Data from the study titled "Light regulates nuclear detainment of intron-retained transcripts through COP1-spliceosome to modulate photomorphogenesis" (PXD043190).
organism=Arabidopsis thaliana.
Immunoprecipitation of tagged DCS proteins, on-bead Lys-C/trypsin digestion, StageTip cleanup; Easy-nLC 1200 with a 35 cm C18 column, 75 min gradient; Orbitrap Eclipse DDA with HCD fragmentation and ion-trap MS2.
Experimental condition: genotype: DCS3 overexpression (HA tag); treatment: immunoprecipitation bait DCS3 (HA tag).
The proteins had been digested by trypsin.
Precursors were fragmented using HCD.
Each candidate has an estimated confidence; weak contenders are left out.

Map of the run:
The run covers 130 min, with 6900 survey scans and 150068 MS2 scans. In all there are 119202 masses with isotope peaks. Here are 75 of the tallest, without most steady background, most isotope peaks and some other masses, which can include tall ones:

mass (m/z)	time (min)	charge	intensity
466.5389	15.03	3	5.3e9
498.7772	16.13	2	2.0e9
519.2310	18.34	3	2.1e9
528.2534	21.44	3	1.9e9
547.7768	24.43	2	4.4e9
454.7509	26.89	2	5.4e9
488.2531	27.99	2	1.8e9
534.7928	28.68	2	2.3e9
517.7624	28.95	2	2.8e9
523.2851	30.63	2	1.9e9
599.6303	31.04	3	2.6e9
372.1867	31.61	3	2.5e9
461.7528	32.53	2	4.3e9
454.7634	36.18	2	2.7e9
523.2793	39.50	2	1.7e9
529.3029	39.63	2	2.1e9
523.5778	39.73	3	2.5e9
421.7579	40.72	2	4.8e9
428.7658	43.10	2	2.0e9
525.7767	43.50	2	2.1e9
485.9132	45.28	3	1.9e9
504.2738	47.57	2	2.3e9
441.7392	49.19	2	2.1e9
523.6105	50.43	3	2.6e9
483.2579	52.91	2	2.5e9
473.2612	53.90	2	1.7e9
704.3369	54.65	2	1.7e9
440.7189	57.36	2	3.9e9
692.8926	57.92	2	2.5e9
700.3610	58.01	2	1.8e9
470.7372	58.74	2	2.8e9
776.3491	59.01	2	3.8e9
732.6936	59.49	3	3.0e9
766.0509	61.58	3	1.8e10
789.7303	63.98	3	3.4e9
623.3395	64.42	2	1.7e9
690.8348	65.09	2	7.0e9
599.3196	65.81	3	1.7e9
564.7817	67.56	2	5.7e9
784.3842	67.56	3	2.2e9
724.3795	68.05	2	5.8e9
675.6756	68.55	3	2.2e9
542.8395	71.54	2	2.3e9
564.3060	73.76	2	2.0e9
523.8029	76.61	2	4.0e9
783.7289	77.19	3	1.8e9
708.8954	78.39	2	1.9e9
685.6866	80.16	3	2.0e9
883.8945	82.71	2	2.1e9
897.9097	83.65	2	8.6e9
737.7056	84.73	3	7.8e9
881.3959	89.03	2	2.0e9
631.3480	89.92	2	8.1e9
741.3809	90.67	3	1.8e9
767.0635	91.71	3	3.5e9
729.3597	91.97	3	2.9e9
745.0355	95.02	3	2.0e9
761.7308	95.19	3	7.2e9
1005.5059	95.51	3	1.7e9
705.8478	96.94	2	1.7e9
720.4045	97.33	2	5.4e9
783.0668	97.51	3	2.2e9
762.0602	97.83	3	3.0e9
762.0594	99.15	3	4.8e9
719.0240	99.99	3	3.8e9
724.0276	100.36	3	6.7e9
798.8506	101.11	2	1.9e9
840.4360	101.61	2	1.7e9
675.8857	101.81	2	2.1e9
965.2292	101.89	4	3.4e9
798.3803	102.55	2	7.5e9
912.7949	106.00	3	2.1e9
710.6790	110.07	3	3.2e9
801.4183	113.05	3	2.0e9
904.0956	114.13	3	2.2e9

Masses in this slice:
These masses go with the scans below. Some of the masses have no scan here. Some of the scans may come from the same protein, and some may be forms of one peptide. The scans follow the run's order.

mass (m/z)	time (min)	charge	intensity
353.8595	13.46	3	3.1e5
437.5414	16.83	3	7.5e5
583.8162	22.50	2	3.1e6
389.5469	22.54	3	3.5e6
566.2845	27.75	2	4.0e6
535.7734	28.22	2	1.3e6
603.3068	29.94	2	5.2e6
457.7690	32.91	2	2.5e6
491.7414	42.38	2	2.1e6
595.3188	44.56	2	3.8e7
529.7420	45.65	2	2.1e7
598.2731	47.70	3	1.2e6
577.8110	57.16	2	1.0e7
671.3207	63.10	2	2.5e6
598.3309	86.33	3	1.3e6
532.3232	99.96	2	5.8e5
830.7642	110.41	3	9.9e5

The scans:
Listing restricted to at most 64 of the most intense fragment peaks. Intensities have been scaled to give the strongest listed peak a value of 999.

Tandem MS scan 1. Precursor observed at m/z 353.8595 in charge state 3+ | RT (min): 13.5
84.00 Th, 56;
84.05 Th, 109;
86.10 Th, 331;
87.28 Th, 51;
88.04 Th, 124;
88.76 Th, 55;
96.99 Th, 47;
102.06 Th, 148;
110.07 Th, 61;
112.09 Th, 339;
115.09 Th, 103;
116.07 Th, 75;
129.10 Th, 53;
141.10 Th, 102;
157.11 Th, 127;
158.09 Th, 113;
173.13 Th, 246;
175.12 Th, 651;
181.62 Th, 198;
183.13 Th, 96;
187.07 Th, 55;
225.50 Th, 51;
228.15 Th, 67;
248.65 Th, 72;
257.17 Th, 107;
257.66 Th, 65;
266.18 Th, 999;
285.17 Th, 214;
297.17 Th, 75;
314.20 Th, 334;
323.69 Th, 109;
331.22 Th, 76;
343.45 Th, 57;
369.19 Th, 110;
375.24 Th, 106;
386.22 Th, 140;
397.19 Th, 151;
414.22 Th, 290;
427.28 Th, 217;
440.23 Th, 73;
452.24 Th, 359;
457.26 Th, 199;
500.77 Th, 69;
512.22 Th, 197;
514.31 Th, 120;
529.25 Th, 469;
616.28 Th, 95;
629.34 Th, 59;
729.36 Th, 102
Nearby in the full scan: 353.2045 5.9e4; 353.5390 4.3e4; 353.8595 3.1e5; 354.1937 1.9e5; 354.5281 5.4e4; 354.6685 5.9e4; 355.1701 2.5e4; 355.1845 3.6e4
Matched peaks: 175.12: y1+ +R, 331.22: y2+ +R, 266.18: y4++ +SL, 323.69: y5++ +D, 452.24: y8++ +AGE, 228.15: b2+ +RA, 285.17: b3+ +G, 414.22: b4+ +E, 529.25: b5+ +D, 616.28: b6+ +S, 729.36: b7+ +L, 157.11: y1-H2O+, 158.09: y1-NH3+, 314.20: y2-NH3+, 427.28: y3-NH3+, 514.31: y4-NH3+, 257.17: y4-H2O++, 257.66: y4-NH3++, 629.34: y5-NH3+, 397.19: b4-NH3+, 512.22: b5-NH3+, 386.22: a4+, 187.07: int. GE, 84.05: imm E-H2O, 86.10: imm L/I, 88.04: imm D, 102.06: imm E, 112.09: imm R-NH3
Plausible peptides:
#1 RAGEDSLRR, probability 0.99
Protein: Protein HIGH CHLOROPHYLL FLUORESCENCE PHENOTYPE 173, chloroplastic (HCF173, Q8W4D6)

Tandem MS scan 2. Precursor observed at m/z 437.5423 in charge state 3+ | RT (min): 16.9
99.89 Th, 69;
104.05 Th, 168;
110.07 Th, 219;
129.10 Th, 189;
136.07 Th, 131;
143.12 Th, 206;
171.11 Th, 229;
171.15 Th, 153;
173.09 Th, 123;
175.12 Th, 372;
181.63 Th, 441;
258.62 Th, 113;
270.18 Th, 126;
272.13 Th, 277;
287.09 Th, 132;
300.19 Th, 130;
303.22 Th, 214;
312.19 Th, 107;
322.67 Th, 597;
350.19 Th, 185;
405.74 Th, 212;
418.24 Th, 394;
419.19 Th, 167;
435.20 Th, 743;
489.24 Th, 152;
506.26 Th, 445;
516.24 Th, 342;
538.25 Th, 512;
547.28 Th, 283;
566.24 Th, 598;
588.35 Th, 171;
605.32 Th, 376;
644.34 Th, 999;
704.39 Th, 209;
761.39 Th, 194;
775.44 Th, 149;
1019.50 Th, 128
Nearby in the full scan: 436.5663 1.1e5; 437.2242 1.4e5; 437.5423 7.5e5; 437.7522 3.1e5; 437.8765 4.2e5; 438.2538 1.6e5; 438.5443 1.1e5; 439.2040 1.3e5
Matched peaks: 303.22: y2+ +RK, 418.24: y3+ +D, 547.28: y4+ +E, 644.34: y5+ +P, 322.67: y5++, 272.13: b2+ +RD, 435.20: b3+ +Y, 566.24: b4+ +M, 129.10: y1-H2O+, 538.25: a4+, 104.05: imm M, 136.07: imm Y
Plausible peptides:
#1 RDYMTPEDRK, probability 0.99
Protein: Protein TIC 100 (TIC100, Q8LPR8)

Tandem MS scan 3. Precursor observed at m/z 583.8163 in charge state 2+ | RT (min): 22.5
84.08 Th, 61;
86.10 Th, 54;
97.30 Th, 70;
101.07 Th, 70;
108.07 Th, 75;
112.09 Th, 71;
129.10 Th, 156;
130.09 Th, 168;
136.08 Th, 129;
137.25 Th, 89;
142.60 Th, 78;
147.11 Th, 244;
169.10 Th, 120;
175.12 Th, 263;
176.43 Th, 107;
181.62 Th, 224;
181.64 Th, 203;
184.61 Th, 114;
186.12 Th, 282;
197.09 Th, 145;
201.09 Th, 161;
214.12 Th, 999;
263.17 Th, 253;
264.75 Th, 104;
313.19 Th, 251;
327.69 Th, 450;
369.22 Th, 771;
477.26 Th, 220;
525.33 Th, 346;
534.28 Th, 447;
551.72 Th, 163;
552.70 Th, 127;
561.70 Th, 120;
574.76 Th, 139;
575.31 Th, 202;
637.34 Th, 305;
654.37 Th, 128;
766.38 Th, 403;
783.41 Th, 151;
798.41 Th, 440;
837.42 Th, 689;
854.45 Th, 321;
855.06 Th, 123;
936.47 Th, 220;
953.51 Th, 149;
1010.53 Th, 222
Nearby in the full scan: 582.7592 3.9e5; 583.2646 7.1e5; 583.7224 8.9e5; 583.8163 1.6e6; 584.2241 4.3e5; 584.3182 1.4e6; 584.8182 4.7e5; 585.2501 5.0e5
Matched peaks: 175.12: y1+ +R, 369.22: y3+ +PP, 525.33: y4+ +R, 654.37: y5+ +E, 327.69: y5++, 783.41: y6+ +E, 854.45: y7+ +A, 953.51: y8+ +V, 477.26: y8++, 534.28: y9++ +N, 214.12: b2+ +VN, 313.19: b3+ +V, 798.41: b7+, 637.34: y5-NH3+, 766.38: y6-NH3+, 837.42: y7-NH3+, 197.09: b2-NH3+, 186.12: a2+, 575.31: precursor-NH3++, 201.09: int. AE, 112.09: imm R-NH3
Plausible peptides:
#1 VNVAEERPPR, probability 0.99
Protein: 31 kDa ribonucleoprotein, chloroplastic (CP31A, Q04836)

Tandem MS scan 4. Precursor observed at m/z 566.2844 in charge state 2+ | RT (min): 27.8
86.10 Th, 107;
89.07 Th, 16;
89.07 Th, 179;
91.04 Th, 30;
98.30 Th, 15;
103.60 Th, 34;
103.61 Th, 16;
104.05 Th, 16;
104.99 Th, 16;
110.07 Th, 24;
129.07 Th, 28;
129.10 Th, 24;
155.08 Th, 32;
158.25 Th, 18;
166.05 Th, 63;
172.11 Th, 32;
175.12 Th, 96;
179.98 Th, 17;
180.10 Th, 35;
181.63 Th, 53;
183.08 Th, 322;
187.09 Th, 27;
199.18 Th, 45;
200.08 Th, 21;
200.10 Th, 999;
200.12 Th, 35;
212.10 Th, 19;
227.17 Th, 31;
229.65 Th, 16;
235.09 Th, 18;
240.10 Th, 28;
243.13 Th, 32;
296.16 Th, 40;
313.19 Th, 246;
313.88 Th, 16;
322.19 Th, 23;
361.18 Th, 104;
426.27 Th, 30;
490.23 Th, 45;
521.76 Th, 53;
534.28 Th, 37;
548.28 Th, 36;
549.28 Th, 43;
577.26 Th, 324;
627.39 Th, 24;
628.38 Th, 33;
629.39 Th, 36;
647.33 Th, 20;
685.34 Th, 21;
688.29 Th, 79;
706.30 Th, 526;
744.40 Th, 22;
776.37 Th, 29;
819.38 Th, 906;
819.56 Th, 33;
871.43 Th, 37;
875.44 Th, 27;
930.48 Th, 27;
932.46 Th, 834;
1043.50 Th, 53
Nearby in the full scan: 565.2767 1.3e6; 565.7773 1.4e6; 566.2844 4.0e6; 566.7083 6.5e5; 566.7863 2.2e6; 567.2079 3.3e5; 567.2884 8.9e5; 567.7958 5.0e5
Matched peaks: 175.12: y1+ +R, 361.18: y3+ +GE, 490.23: y4+ +E, 577.26: y5+ +S, 706.30: y6+ +E, 819.38: y7+ +L, 932.46: y8+ +I, 200.10: b2+ +AQ, 313.19: b3+ +I, 426.27: b4+ +L, 688.29: y6-H2O+, 1043.50: y9-NH3+, 521.76: y9-H2O++, 183.08: b2-NH3+, 296.16: b3-NH3+, 172.11: a2+, 199.18: int. IL-CO, 227.17: int. IL, 243.13: int. LE, 86.10: imm L/I
Plausible peptides:
#1 AQILESEGER, probability 0.99
Protein: hypothetical protein (AT9943_LOCUS16861, A0A7G2F177)

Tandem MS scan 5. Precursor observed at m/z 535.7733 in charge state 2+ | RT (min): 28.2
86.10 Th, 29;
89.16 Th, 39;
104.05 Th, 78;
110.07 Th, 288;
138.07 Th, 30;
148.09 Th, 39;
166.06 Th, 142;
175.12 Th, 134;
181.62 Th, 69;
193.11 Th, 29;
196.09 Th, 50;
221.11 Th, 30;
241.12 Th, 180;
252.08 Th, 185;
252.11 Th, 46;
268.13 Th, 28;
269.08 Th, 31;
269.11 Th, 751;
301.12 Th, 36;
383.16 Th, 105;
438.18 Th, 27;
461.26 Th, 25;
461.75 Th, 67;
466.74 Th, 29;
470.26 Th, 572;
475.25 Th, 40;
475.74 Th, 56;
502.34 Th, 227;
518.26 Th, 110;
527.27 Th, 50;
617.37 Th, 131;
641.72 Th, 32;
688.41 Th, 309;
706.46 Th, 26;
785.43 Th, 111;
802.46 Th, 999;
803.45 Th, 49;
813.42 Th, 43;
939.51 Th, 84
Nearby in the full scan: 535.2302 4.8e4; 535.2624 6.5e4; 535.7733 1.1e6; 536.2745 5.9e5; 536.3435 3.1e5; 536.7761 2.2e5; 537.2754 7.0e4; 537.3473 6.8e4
Matched peaks: 175.12: y1+ +R, 502.34: y4+ +ITL, 617.37: y5+ +D, 688.41: y6+ +A, 802.46: y7+ +N, 939.51: y8+ +H, 470.26: y8++, 269.11: b2+ +MH, 383.16: b3+ +N, 785.43: y7-NH3+, 461.26: y8-H2O++, 461.75: y8-NH3++, 241.12: a2+, 527.27: precursor-NH3++, 301.12: int. NAD, 438.18: int. HNAD, 86.10: imm L/I, 104.05: imm M, 110.07: imm H
Plausible peptides:
#1 MHNADITLR, probability 0.99
Protein: Developmentally-regulated G-protein 3 (DRG3, Q9SVA6)

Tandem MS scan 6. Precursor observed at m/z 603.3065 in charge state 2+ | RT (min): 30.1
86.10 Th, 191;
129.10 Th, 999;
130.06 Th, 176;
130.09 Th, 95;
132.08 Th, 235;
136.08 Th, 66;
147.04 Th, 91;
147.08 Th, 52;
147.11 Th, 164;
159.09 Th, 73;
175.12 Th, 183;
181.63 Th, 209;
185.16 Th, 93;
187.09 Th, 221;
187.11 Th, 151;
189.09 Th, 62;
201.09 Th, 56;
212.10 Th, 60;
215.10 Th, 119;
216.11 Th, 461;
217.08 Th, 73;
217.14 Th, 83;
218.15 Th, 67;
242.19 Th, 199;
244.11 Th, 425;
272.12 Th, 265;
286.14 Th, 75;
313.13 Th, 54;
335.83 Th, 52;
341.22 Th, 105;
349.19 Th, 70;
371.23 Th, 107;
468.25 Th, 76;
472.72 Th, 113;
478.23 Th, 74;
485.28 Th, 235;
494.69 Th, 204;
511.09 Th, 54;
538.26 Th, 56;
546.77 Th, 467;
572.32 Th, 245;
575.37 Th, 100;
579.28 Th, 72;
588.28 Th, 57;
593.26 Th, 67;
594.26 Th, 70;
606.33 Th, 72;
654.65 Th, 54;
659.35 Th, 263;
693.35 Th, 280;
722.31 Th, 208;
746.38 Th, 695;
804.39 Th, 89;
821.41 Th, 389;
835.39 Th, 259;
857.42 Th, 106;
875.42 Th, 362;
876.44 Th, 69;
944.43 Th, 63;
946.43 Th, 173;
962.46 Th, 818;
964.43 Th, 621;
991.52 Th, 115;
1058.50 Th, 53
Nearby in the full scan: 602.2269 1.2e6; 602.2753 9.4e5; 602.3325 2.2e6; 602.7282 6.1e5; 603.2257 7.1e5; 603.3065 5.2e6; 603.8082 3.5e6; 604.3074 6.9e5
Matched peaks: 147.11: y1+ +K, 218.15: y2+ +A, 349.19: y3+ +M, 478.23: y4+ +E, 593.26: y5+ +D, 722.31: y6+ +E, 835.39: y7+ +I, 964.43: y8+ +E, 546.77: y9++ +K, 242.19: b2+ +IK, 371.23: b3+ +E, 857.42: b7+, 129.10: y1-H2O+, 130.09: y1-NH3+, 946.43: y8-H2O+, 538.26: y9-NH3++, 86.10: imm L/I
Plausible peptides:
#1 IKEIEDEMAK, probability 0.99
Protein: Developmentally-regulated G-protein 3 (DRG3, Q9SVA6)
Probable second peptide in the scan: GWSESSSPNVR, 2+, precursor 603.28. Ions: 175.12: y1+, 244.11: b2+, 485.28: y4+, 572.32: y5+, 659.35: y6+, 746.38: y7+, 875.42: y8+, 962.46: y9+

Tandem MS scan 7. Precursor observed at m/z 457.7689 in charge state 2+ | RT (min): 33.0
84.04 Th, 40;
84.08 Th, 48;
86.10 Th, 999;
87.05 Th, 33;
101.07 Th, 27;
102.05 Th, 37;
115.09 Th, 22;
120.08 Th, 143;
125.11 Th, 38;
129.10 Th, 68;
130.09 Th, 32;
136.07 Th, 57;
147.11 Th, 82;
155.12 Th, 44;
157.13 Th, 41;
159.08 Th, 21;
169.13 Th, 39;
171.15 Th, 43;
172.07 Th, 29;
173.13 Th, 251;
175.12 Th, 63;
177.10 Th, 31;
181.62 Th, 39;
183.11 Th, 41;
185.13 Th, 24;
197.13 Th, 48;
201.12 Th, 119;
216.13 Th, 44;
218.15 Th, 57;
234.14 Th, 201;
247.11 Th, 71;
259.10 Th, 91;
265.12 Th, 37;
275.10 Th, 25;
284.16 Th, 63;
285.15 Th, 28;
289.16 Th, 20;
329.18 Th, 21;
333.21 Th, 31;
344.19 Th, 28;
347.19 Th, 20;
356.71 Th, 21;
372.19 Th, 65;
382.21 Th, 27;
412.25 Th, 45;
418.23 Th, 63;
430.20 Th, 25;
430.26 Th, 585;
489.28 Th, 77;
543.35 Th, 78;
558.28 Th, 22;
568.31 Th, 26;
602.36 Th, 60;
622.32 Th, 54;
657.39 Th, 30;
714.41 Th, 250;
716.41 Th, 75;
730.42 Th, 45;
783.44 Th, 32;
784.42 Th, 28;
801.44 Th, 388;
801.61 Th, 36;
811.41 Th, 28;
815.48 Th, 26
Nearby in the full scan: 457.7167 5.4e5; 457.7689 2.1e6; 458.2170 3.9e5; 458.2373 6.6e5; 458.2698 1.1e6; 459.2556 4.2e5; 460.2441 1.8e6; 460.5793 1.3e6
Matched peaks: 147.11: y1+ +K, 234.14: y2+ +S, 333.21: y3+ +V, 430.26: y4+ +P, 543.35: y5+ +L, 657.39: y6+ +N, 714.41: y7+ +G, 801.44: y8+ +S, 201.12: b2+ +LS, 372.19: b4+ +GN, 129.10: y1-H2O+, 130.09: y1-NH3+, 216.13: y2-H2O+, 412.25: y4-H2O+, 783.44: y8-H2O+, 784.42: y8-NH3+, 183.11: b2-H2O+, 173.13: a2+, 344.19: a4+, 169.13: int. PV-CO, 172.07: int. GN, 197.13: int. PV, 259.10: int. SGN, 284.16: int. PVS, 285.15: int. GNL, 382.21: int. GNLP, 84.08: imm K-NH3, 86.10: imm L/I, 87.05: imm N
Plausible peptides:
#1 LSGNLPVSK, probability 0.99
Protein: hypothetical protein (AT9943_LOCUS13182, A0A7G2EV83)

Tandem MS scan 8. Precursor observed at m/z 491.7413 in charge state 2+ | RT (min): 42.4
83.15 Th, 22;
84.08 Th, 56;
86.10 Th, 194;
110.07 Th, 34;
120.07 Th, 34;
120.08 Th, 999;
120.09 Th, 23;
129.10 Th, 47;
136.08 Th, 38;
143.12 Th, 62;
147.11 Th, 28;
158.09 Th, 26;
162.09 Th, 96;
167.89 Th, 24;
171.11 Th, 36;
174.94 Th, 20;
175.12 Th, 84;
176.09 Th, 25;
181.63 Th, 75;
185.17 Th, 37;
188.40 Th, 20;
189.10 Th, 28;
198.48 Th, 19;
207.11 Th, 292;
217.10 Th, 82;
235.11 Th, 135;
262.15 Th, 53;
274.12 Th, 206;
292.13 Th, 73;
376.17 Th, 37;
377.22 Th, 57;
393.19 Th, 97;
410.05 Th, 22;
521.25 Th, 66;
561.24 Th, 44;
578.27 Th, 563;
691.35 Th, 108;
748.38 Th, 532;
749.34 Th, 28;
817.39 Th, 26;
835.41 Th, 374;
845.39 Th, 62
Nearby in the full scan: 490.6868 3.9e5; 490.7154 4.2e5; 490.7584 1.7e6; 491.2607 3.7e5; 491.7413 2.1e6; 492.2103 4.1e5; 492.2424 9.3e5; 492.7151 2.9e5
Matched peaks: 175.12: y1+ +R, 262.15: y2+ +S, 393.19: y3+ +M, 521.25: y4+ +Q, 578.27: y5+ +G, 691.35: y6+ +L, 748.38: y7+ +G, 835.41: y8+ +S, 235.11: b2+ +FS, 292.13: b3+ +G, 158.09: y1-NH3+, 376.17: y3-NH3+, 561.24: y5-NH3+, 217.10: b2-H2O+, 274.12: b3-H2O+, 207.11: a2+, 143.12: int. GL-CO, 171.11: int. GL, 86.10: imm L/I, 120.08: imm F
Plausible peptides:
#1 FSGLGQMSR, probability 0.99
Protein: Protein HIGH CHLOROPHYLL FLUORESCENCE PHENOTYPE 173, chloroplastic (HCF173, Q8W4D6)

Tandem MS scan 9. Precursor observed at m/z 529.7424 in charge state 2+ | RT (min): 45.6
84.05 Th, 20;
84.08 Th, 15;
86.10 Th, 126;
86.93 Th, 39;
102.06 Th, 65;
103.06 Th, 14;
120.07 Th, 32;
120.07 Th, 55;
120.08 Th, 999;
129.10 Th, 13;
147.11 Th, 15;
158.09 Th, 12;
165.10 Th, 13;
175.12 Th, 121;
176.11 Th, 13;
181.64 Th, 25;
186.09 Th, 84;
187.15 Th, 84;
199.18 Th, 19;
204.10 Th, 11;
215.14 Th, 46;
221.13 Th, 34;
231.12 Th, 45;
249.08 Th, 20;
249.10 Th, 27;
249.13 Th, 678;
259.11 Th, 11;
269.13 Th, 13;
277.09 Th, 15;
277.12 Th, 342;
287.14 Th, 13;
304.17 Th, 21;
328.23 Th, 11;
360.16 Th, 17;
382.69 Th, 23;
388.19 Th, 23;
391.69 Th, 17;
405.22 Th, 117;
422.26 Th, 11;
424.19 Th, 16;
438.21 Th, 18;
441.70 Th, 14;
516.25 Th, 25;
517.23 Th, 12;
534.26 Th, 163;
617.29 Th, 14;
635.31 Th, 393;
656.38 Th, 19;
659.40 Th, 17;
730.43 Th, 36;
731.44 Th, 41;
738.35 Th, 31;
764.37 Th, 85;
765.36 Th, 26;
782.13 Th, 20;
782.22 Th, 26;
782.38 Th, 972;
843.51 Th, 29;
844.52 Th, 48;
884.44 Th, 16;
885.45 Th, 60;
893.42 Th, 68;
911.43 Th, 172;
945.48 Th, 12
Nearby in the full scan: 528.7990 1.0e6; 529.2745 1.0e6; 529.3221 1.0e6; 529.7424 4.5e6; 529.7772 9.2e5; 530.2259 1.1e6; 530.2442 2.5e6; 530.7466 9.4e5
Matched peaks: 175.12: y1+ +R, 304.17: y2+ +E, 405.22: y3+ +T, 534.26: y4+ +E, 635.31: y5+ +T, 782.38: y6+ +F, 391.69: y6++, 911.43: y7+ +E, 277.12: b2+ +FE, 424.19: b3+ +F, 158.09: y1-NH3+, 287.14: y2-NH3+, 388.19: y3-NH3+, 516.25: y4-H2O+, 517.23: y4-NH3+, 617.29: y5-H2O+, 764.37: y6-H2O+, 382.69: y6-H2O++, 893.42: y7-H2O+, 259.11: b2-H2O+, 249.13: a2+, 84.05: imm E-H2O, 102.06: imm E, 120.08: imm F
Plausible peptides:
#1 FEFTETER, probability 0.99
Protein: Protein HIGH CHLOROPHYLL FLUORESCENCE PHENOTYPE 173, chloroplastic (HCF173, Q8W4D6)

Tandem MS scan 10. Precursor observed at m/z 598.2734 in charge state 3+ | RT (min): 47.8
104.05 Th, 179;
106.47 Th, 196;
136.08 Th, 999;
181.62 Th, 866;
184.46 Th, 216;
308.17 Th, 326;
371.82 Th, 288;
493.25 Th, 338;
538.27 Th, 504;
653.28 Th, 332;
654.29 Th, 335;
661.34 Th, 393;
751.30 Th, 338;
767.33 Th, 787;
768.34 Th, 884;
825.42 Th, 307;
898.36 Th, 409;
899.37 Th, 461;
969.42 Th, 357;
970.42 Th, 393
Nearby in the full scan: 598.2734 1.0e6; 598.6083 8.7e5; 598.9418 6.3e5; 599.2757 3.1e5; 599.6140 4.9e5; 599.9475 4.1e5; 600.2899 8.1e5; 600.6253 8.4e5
Matched peaks: 538.27: y4+, 653.28: y5+ +D, 767.33: y6+ +N, 898.36: y7+ +M, 969.42: y8+ +A, 308.17: b3+ +VAH, 493.25: b5+ +NA, 661.34: b7+ +PA, 104.05: imm M, 136.08: imm Y, 970.42: y8+ 13C
Plausible peptides:
#1 VAHNAPAYAMNDEFSR, probability 0.99
Protein: Vesicle-associated membrane protein 714 (VAMP714, Q9FMR5)

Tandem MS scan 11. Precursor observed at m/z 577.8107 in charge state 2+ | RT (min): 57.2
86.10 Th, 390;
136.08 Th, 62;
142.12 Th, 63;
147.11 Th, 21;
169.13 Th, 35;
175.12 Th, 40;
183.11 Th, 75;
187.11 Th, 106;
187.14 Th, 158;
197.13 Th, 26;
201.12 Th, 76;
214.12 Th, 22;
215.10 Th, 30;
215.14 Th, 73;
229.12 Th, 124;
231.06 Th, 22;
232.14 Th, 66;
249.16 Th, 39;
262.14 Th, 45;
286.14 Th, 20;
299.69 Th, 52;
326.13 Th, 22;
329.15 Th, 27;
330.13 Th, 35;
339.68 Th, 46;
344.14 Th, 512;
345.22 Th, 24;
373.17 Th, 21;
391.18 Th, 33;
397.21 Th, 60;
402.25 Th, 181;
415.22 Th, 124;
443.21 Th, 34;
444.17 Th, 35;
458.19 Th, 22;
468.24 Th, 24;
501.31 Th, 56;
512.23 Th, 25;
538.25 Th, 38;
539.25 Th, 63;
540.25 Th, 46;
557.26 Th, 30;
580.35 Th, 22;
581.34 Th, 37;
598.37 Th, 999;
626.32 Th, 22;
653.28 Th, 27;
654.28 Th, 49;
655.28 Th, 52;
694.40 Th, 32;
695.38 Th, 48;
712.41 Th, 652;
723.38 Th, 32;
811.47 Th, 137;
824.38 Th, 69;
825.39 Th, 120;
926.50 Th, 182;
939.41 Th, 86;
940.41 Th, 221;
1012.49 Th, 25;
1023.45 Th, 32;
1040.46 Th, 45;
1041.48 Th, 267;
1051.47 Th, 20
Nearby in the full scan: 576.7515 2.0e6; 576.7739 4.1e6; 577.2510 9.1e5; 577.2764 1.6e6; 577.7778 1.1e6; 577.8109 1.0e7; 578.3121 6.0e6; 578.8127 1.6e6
Matched peaks: 175.12: y1+ +R, 232.14: y2+ +G, 345.22: y3+ +L, 402.25: y4+ +G, 501.31: y5+ +V, 598.37: y6+ +P, 299.69: y6++, 712.41: y7+ +N, 811.47: y8+ +V, 926.50: y9+ +D, 229.12: b2+ +LD, 344.14: b3+ +D, 443.21: b4+ +V, 557.26: b5+ +N, 581.34: y6-NH3+, 695.38: y7-NH3+, 326.13: b3-H2O+, 201.12: a2+, 415.22: a4+, 169.13: int. PV-CO, 187.11: int. DV-CO, 197.13: int. PV, 214.12: int. VN, 215.10: int. DV, 231.06: int. DD, 329.15: int. DVN, 330.13: int. DDV, 444.17: int. DDVN, 86.10: imm L/I
Plausible peptides:
#1 LDDVNPVGLGR, probability 0.99
Protein: Protein HIGH CHLOROPHYLL FLUORESCENCE PHENOTYPE 173, chloroplastic (HCF173, Q8W4D6)

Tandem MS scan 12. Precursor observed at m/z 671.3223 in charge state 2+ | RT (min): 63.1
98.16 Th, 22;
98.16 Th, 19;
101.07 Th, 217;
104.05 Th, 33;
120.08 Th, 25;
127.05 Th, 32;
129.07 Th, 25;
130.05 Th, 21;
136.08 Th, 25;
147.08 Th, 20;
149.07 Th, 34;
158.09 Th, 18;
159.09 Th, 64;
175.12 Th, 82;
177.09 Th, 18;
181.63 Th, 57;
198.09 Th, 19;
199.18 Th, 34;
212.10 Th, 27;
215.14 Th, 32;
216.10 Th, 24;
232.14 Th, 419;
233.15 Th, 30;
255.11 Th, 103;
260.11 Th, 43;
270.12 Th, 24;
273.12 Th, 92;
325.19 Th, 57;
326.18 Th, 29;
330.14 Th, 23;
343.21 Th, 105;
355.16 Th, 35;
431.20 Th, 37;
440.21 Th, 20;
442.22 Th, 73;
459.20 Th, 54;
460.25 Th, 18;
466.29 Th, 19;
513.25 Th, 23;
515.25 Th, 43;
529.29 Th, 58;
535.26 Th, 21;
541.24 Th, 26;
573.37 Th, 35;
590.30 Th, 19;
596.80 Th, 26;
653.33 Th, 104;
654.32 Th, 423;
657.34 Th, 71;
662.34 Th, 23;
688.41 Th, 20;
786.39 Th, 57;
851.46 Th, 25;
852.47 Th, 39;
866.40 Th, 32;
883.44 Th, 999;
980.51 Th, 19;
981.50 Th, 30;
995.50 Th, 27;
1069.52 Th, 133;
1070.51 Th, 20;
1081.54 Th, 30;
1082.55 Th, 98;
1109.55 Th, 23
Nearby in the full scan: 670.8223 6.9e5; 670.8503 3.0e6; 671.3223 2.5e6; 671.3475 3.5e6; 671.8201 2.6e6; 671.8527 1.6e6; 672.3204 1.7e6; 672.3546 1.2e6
Matched peaks: 175.12: y1+ +R, 343.21: y3+ +PA, 529.29: y4+ +W, 657.34: y5+ +Q, 786.39: y6+ +E, 883.44: y7+ +P, 442.22: y7++, 1069.52: y8+ +W, 535.26: y8++, 273.12: b3+ +GSQ, 459.20: b4+ +W, 158.09: y1-NH3+, 326.18: y3-NH3+, 127.05: b2-H2O+, 255.11: b3-H2O+, 431.20: a4+, 198.09: int. SQ-H2O, 216.10: int. SQ, 355.16: int. PEQ, 541.24: int. QWPE, 101.07: imm Q, 159.09: imm W
Plausible peptides:
#1 GSQWPEQWPAR, probability 0.99
Protein: Probable methyltransferase PMT26 (At5g64030, Q8L7V3)

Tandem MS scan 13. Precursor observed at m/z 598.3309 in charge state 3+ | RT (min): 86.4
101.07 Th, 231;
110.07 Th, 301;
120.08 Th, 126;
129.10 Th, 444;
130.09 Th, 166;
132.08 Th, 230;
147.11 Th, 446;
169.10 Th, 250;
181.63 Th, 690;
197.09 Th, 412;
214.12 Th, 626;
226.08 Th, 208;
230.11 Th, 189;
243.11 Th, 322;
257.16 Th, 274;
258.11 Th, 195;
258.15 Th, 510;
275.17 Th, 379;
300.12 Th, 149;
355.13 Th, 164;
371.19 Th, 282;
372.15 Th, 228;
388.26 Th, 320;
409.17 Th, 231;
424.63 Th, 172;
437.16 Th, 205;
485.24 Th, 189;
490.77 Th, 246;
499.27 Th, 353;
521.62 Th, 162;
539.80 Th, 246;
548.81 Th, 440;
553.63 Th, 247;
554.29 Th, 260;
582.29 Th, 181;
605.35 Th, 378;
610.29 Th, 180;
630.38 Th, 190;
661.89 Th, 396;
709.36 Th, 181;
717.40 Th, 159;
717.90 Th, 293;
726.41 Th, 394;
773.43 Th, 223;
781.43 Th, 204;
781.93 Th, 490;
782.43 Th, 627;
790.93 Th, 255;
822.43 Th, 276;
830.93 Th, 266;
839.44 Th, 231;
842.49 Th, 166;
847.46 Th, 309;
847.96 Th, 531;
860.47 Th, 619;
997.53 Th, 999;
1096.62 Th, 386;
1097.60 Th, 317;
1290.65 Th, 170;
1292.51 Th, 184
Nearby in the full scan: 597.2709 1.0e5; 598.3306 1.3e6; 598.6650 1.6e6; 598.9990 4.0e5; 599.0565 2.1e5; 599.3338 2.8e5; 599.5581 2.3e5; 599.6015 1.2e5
Matched peaks: 147.11: y1+ +K, 275.17: y2+ +Q, 388.26: y3+ +L, 630.38: y5+ +EL, 860.47: y7+ +TE, 997.53: y8+ +H, 499.27: y8++, 548.81: y9++ +V, 605.35: y10++ +L, 661.89: y11++ +L, 726.41: y12++ +E, 847.46: y14++ +NQ, 214.12: b2+ +VN, 129.10: y1-H2O+, 130.09: y1-NH3+, 257.16: y2-H2O+, 258.15: y2-NH3+, 539.80: y9-H2O++, 717.40: y12-H2O++, 717.90: y12-NH3++, 781.43: y13-H2O++, 781.93: y13-NH3++, 197.09: b2-NH3+, 243.11: int. NQ, 371.19: int. QEL, 485.24: int. NQEL, 101.07: imm Q, 110.07: imm H, 782.43: y13-NH3++ 13C, 847.96: y14++ 13C
Plausible peptides:
#1 VNQELLVHTEELLQK, probability 0.99
Protein: Vacuolar-sorting protein BRO1 (BRO1, F4HXZ1)

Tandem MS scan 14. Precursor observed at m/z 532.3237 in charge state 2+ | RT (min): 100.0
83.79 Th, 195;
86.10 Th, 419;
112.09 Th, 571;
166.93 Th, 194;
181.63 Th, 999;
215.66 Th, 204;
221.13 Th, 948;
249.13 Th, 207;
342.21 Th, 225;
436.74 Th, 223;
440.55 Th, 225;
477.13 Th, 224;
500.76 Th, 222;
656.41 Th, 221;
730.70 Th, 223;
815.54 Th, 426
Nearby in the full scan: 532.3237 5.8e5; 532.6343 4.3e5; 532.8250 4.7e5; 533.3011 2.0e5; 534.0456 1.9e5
Matched peaks: none
Plausible peptides: no confident match

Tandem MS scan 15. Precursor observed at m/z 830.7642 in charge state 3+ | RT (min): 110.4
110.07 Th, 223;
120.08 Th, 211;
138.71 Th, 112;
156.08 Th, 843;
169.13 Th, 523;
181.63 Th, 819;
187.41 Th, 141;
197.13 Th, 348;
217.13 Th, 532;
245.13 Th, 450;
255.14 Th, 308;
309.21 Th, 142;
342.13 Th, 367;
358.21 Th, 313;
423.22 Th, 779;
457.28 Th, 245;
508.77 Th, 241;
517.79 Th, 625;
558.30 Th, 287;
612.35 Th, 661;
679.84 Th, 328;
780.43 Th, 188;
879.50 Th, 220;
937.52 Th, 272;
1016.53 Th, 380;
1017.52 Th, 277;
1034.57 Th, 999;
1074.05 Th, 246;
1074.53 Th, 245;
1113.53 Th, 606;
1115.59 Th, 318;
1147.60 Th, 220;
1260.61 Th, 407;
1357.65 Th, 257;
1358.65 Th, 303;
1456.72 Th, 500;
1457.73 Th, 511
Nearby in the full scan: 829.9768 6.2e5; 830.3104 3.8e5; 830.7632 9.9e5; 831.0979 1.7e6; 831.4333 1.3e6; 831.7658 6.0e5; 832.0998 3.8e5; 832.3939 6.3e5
Matched peaks: 156.08: y1+ +H, 255.14: y2+ +V, 612.35: y5+ +PFL, 937.52: y8+ +PLD, 1034.57: y9+ +P, 517.79: y9++, 1074.05: y19++, 1147.60: y20++ +F, 197.13: b2+ +VP, 1115.59: b10+, 558.30: b10++, 1456.72: b13+ +PED, 169.13: a2+, 217.13: int. PF-CO, 245.13: int. PF, 342.13: int. PED, 358.21: int. PFL, 423.22: int. DPPL, 457.28: int. PFLV, 110.07: imm H, 120.08: imm F, 1457.73: b13+ 13C
Plausible peptides:
#1 VPFSAFRPVNPEDPPLDPFLVH, probability 0.80
#2 VPFSAFRPNVPEDPPLDPFLVH, probability 0.10
Two adjacent residues could be the other way round.
Protein: Protein HIGH CHLOROPHYLL FLUORESCENCE PHENOTYPE 173, chloroplastic (HCF173, Q8W4D6), if the peptide is right

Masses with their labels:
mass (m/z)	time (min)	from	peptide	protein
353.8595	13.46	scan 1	RAGEDSLRR	HCF173
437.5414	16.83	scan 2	RDYMTPEDRK	TIC100
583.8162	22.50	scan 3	VNVAEERPPR	CP31A
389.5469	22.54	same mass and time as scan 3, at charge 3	VNVAEERPPR	CP31A
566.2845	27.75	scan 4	AQILESEGER	hypothetical protein (A0A7G2F177)
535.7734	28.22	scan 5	MHNADITLR	DRG3
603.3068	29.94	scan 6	IKEIEDEMAK	DRG3
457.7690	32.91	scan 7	LSGNLPVSK	hypothetical protein (A0A7G2EV83)
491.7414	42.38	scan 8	FSGLGQMSR	HCF173
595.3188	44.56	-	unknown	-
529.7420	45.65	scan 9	FEFTETER	HCF173
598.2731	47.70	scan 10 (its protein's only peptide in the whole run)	VAHNAPAYAMNDEFSR	VAMP714 (rests on one peptide)
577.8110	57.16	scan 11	LDDVNPVGLGR	HCF173
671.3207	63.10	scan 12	GSQWPEQWPAR	At5g64030
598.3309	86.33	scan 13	VNQELLVHTEELLQK	BRO1
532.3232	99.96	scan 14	unknown	-
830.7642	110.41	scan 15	VPFSAFRPVNPEDPPLDPFLVH (uncertain)	HCF173, if the peptide is right

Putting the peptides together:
- Scans 1, 8, 9 and 11: 4 peptides of Protein HIGH CHLOROPHYLL FLUORESCENCE PHENOTYPE 173, chloroplastic (HCF173, Q8W4D6). These scans cover residues 101-111, 124-132, 318-325 and 492-500 of its 598 residues. Scan 15 may belong here too.
- Scans 5 and 6: 2 peptides of Developmentally-regulated G-protein 3 (DRG3, Q9SVA6). These scans cover residues 8-17 and 215-223 of its 369 residues.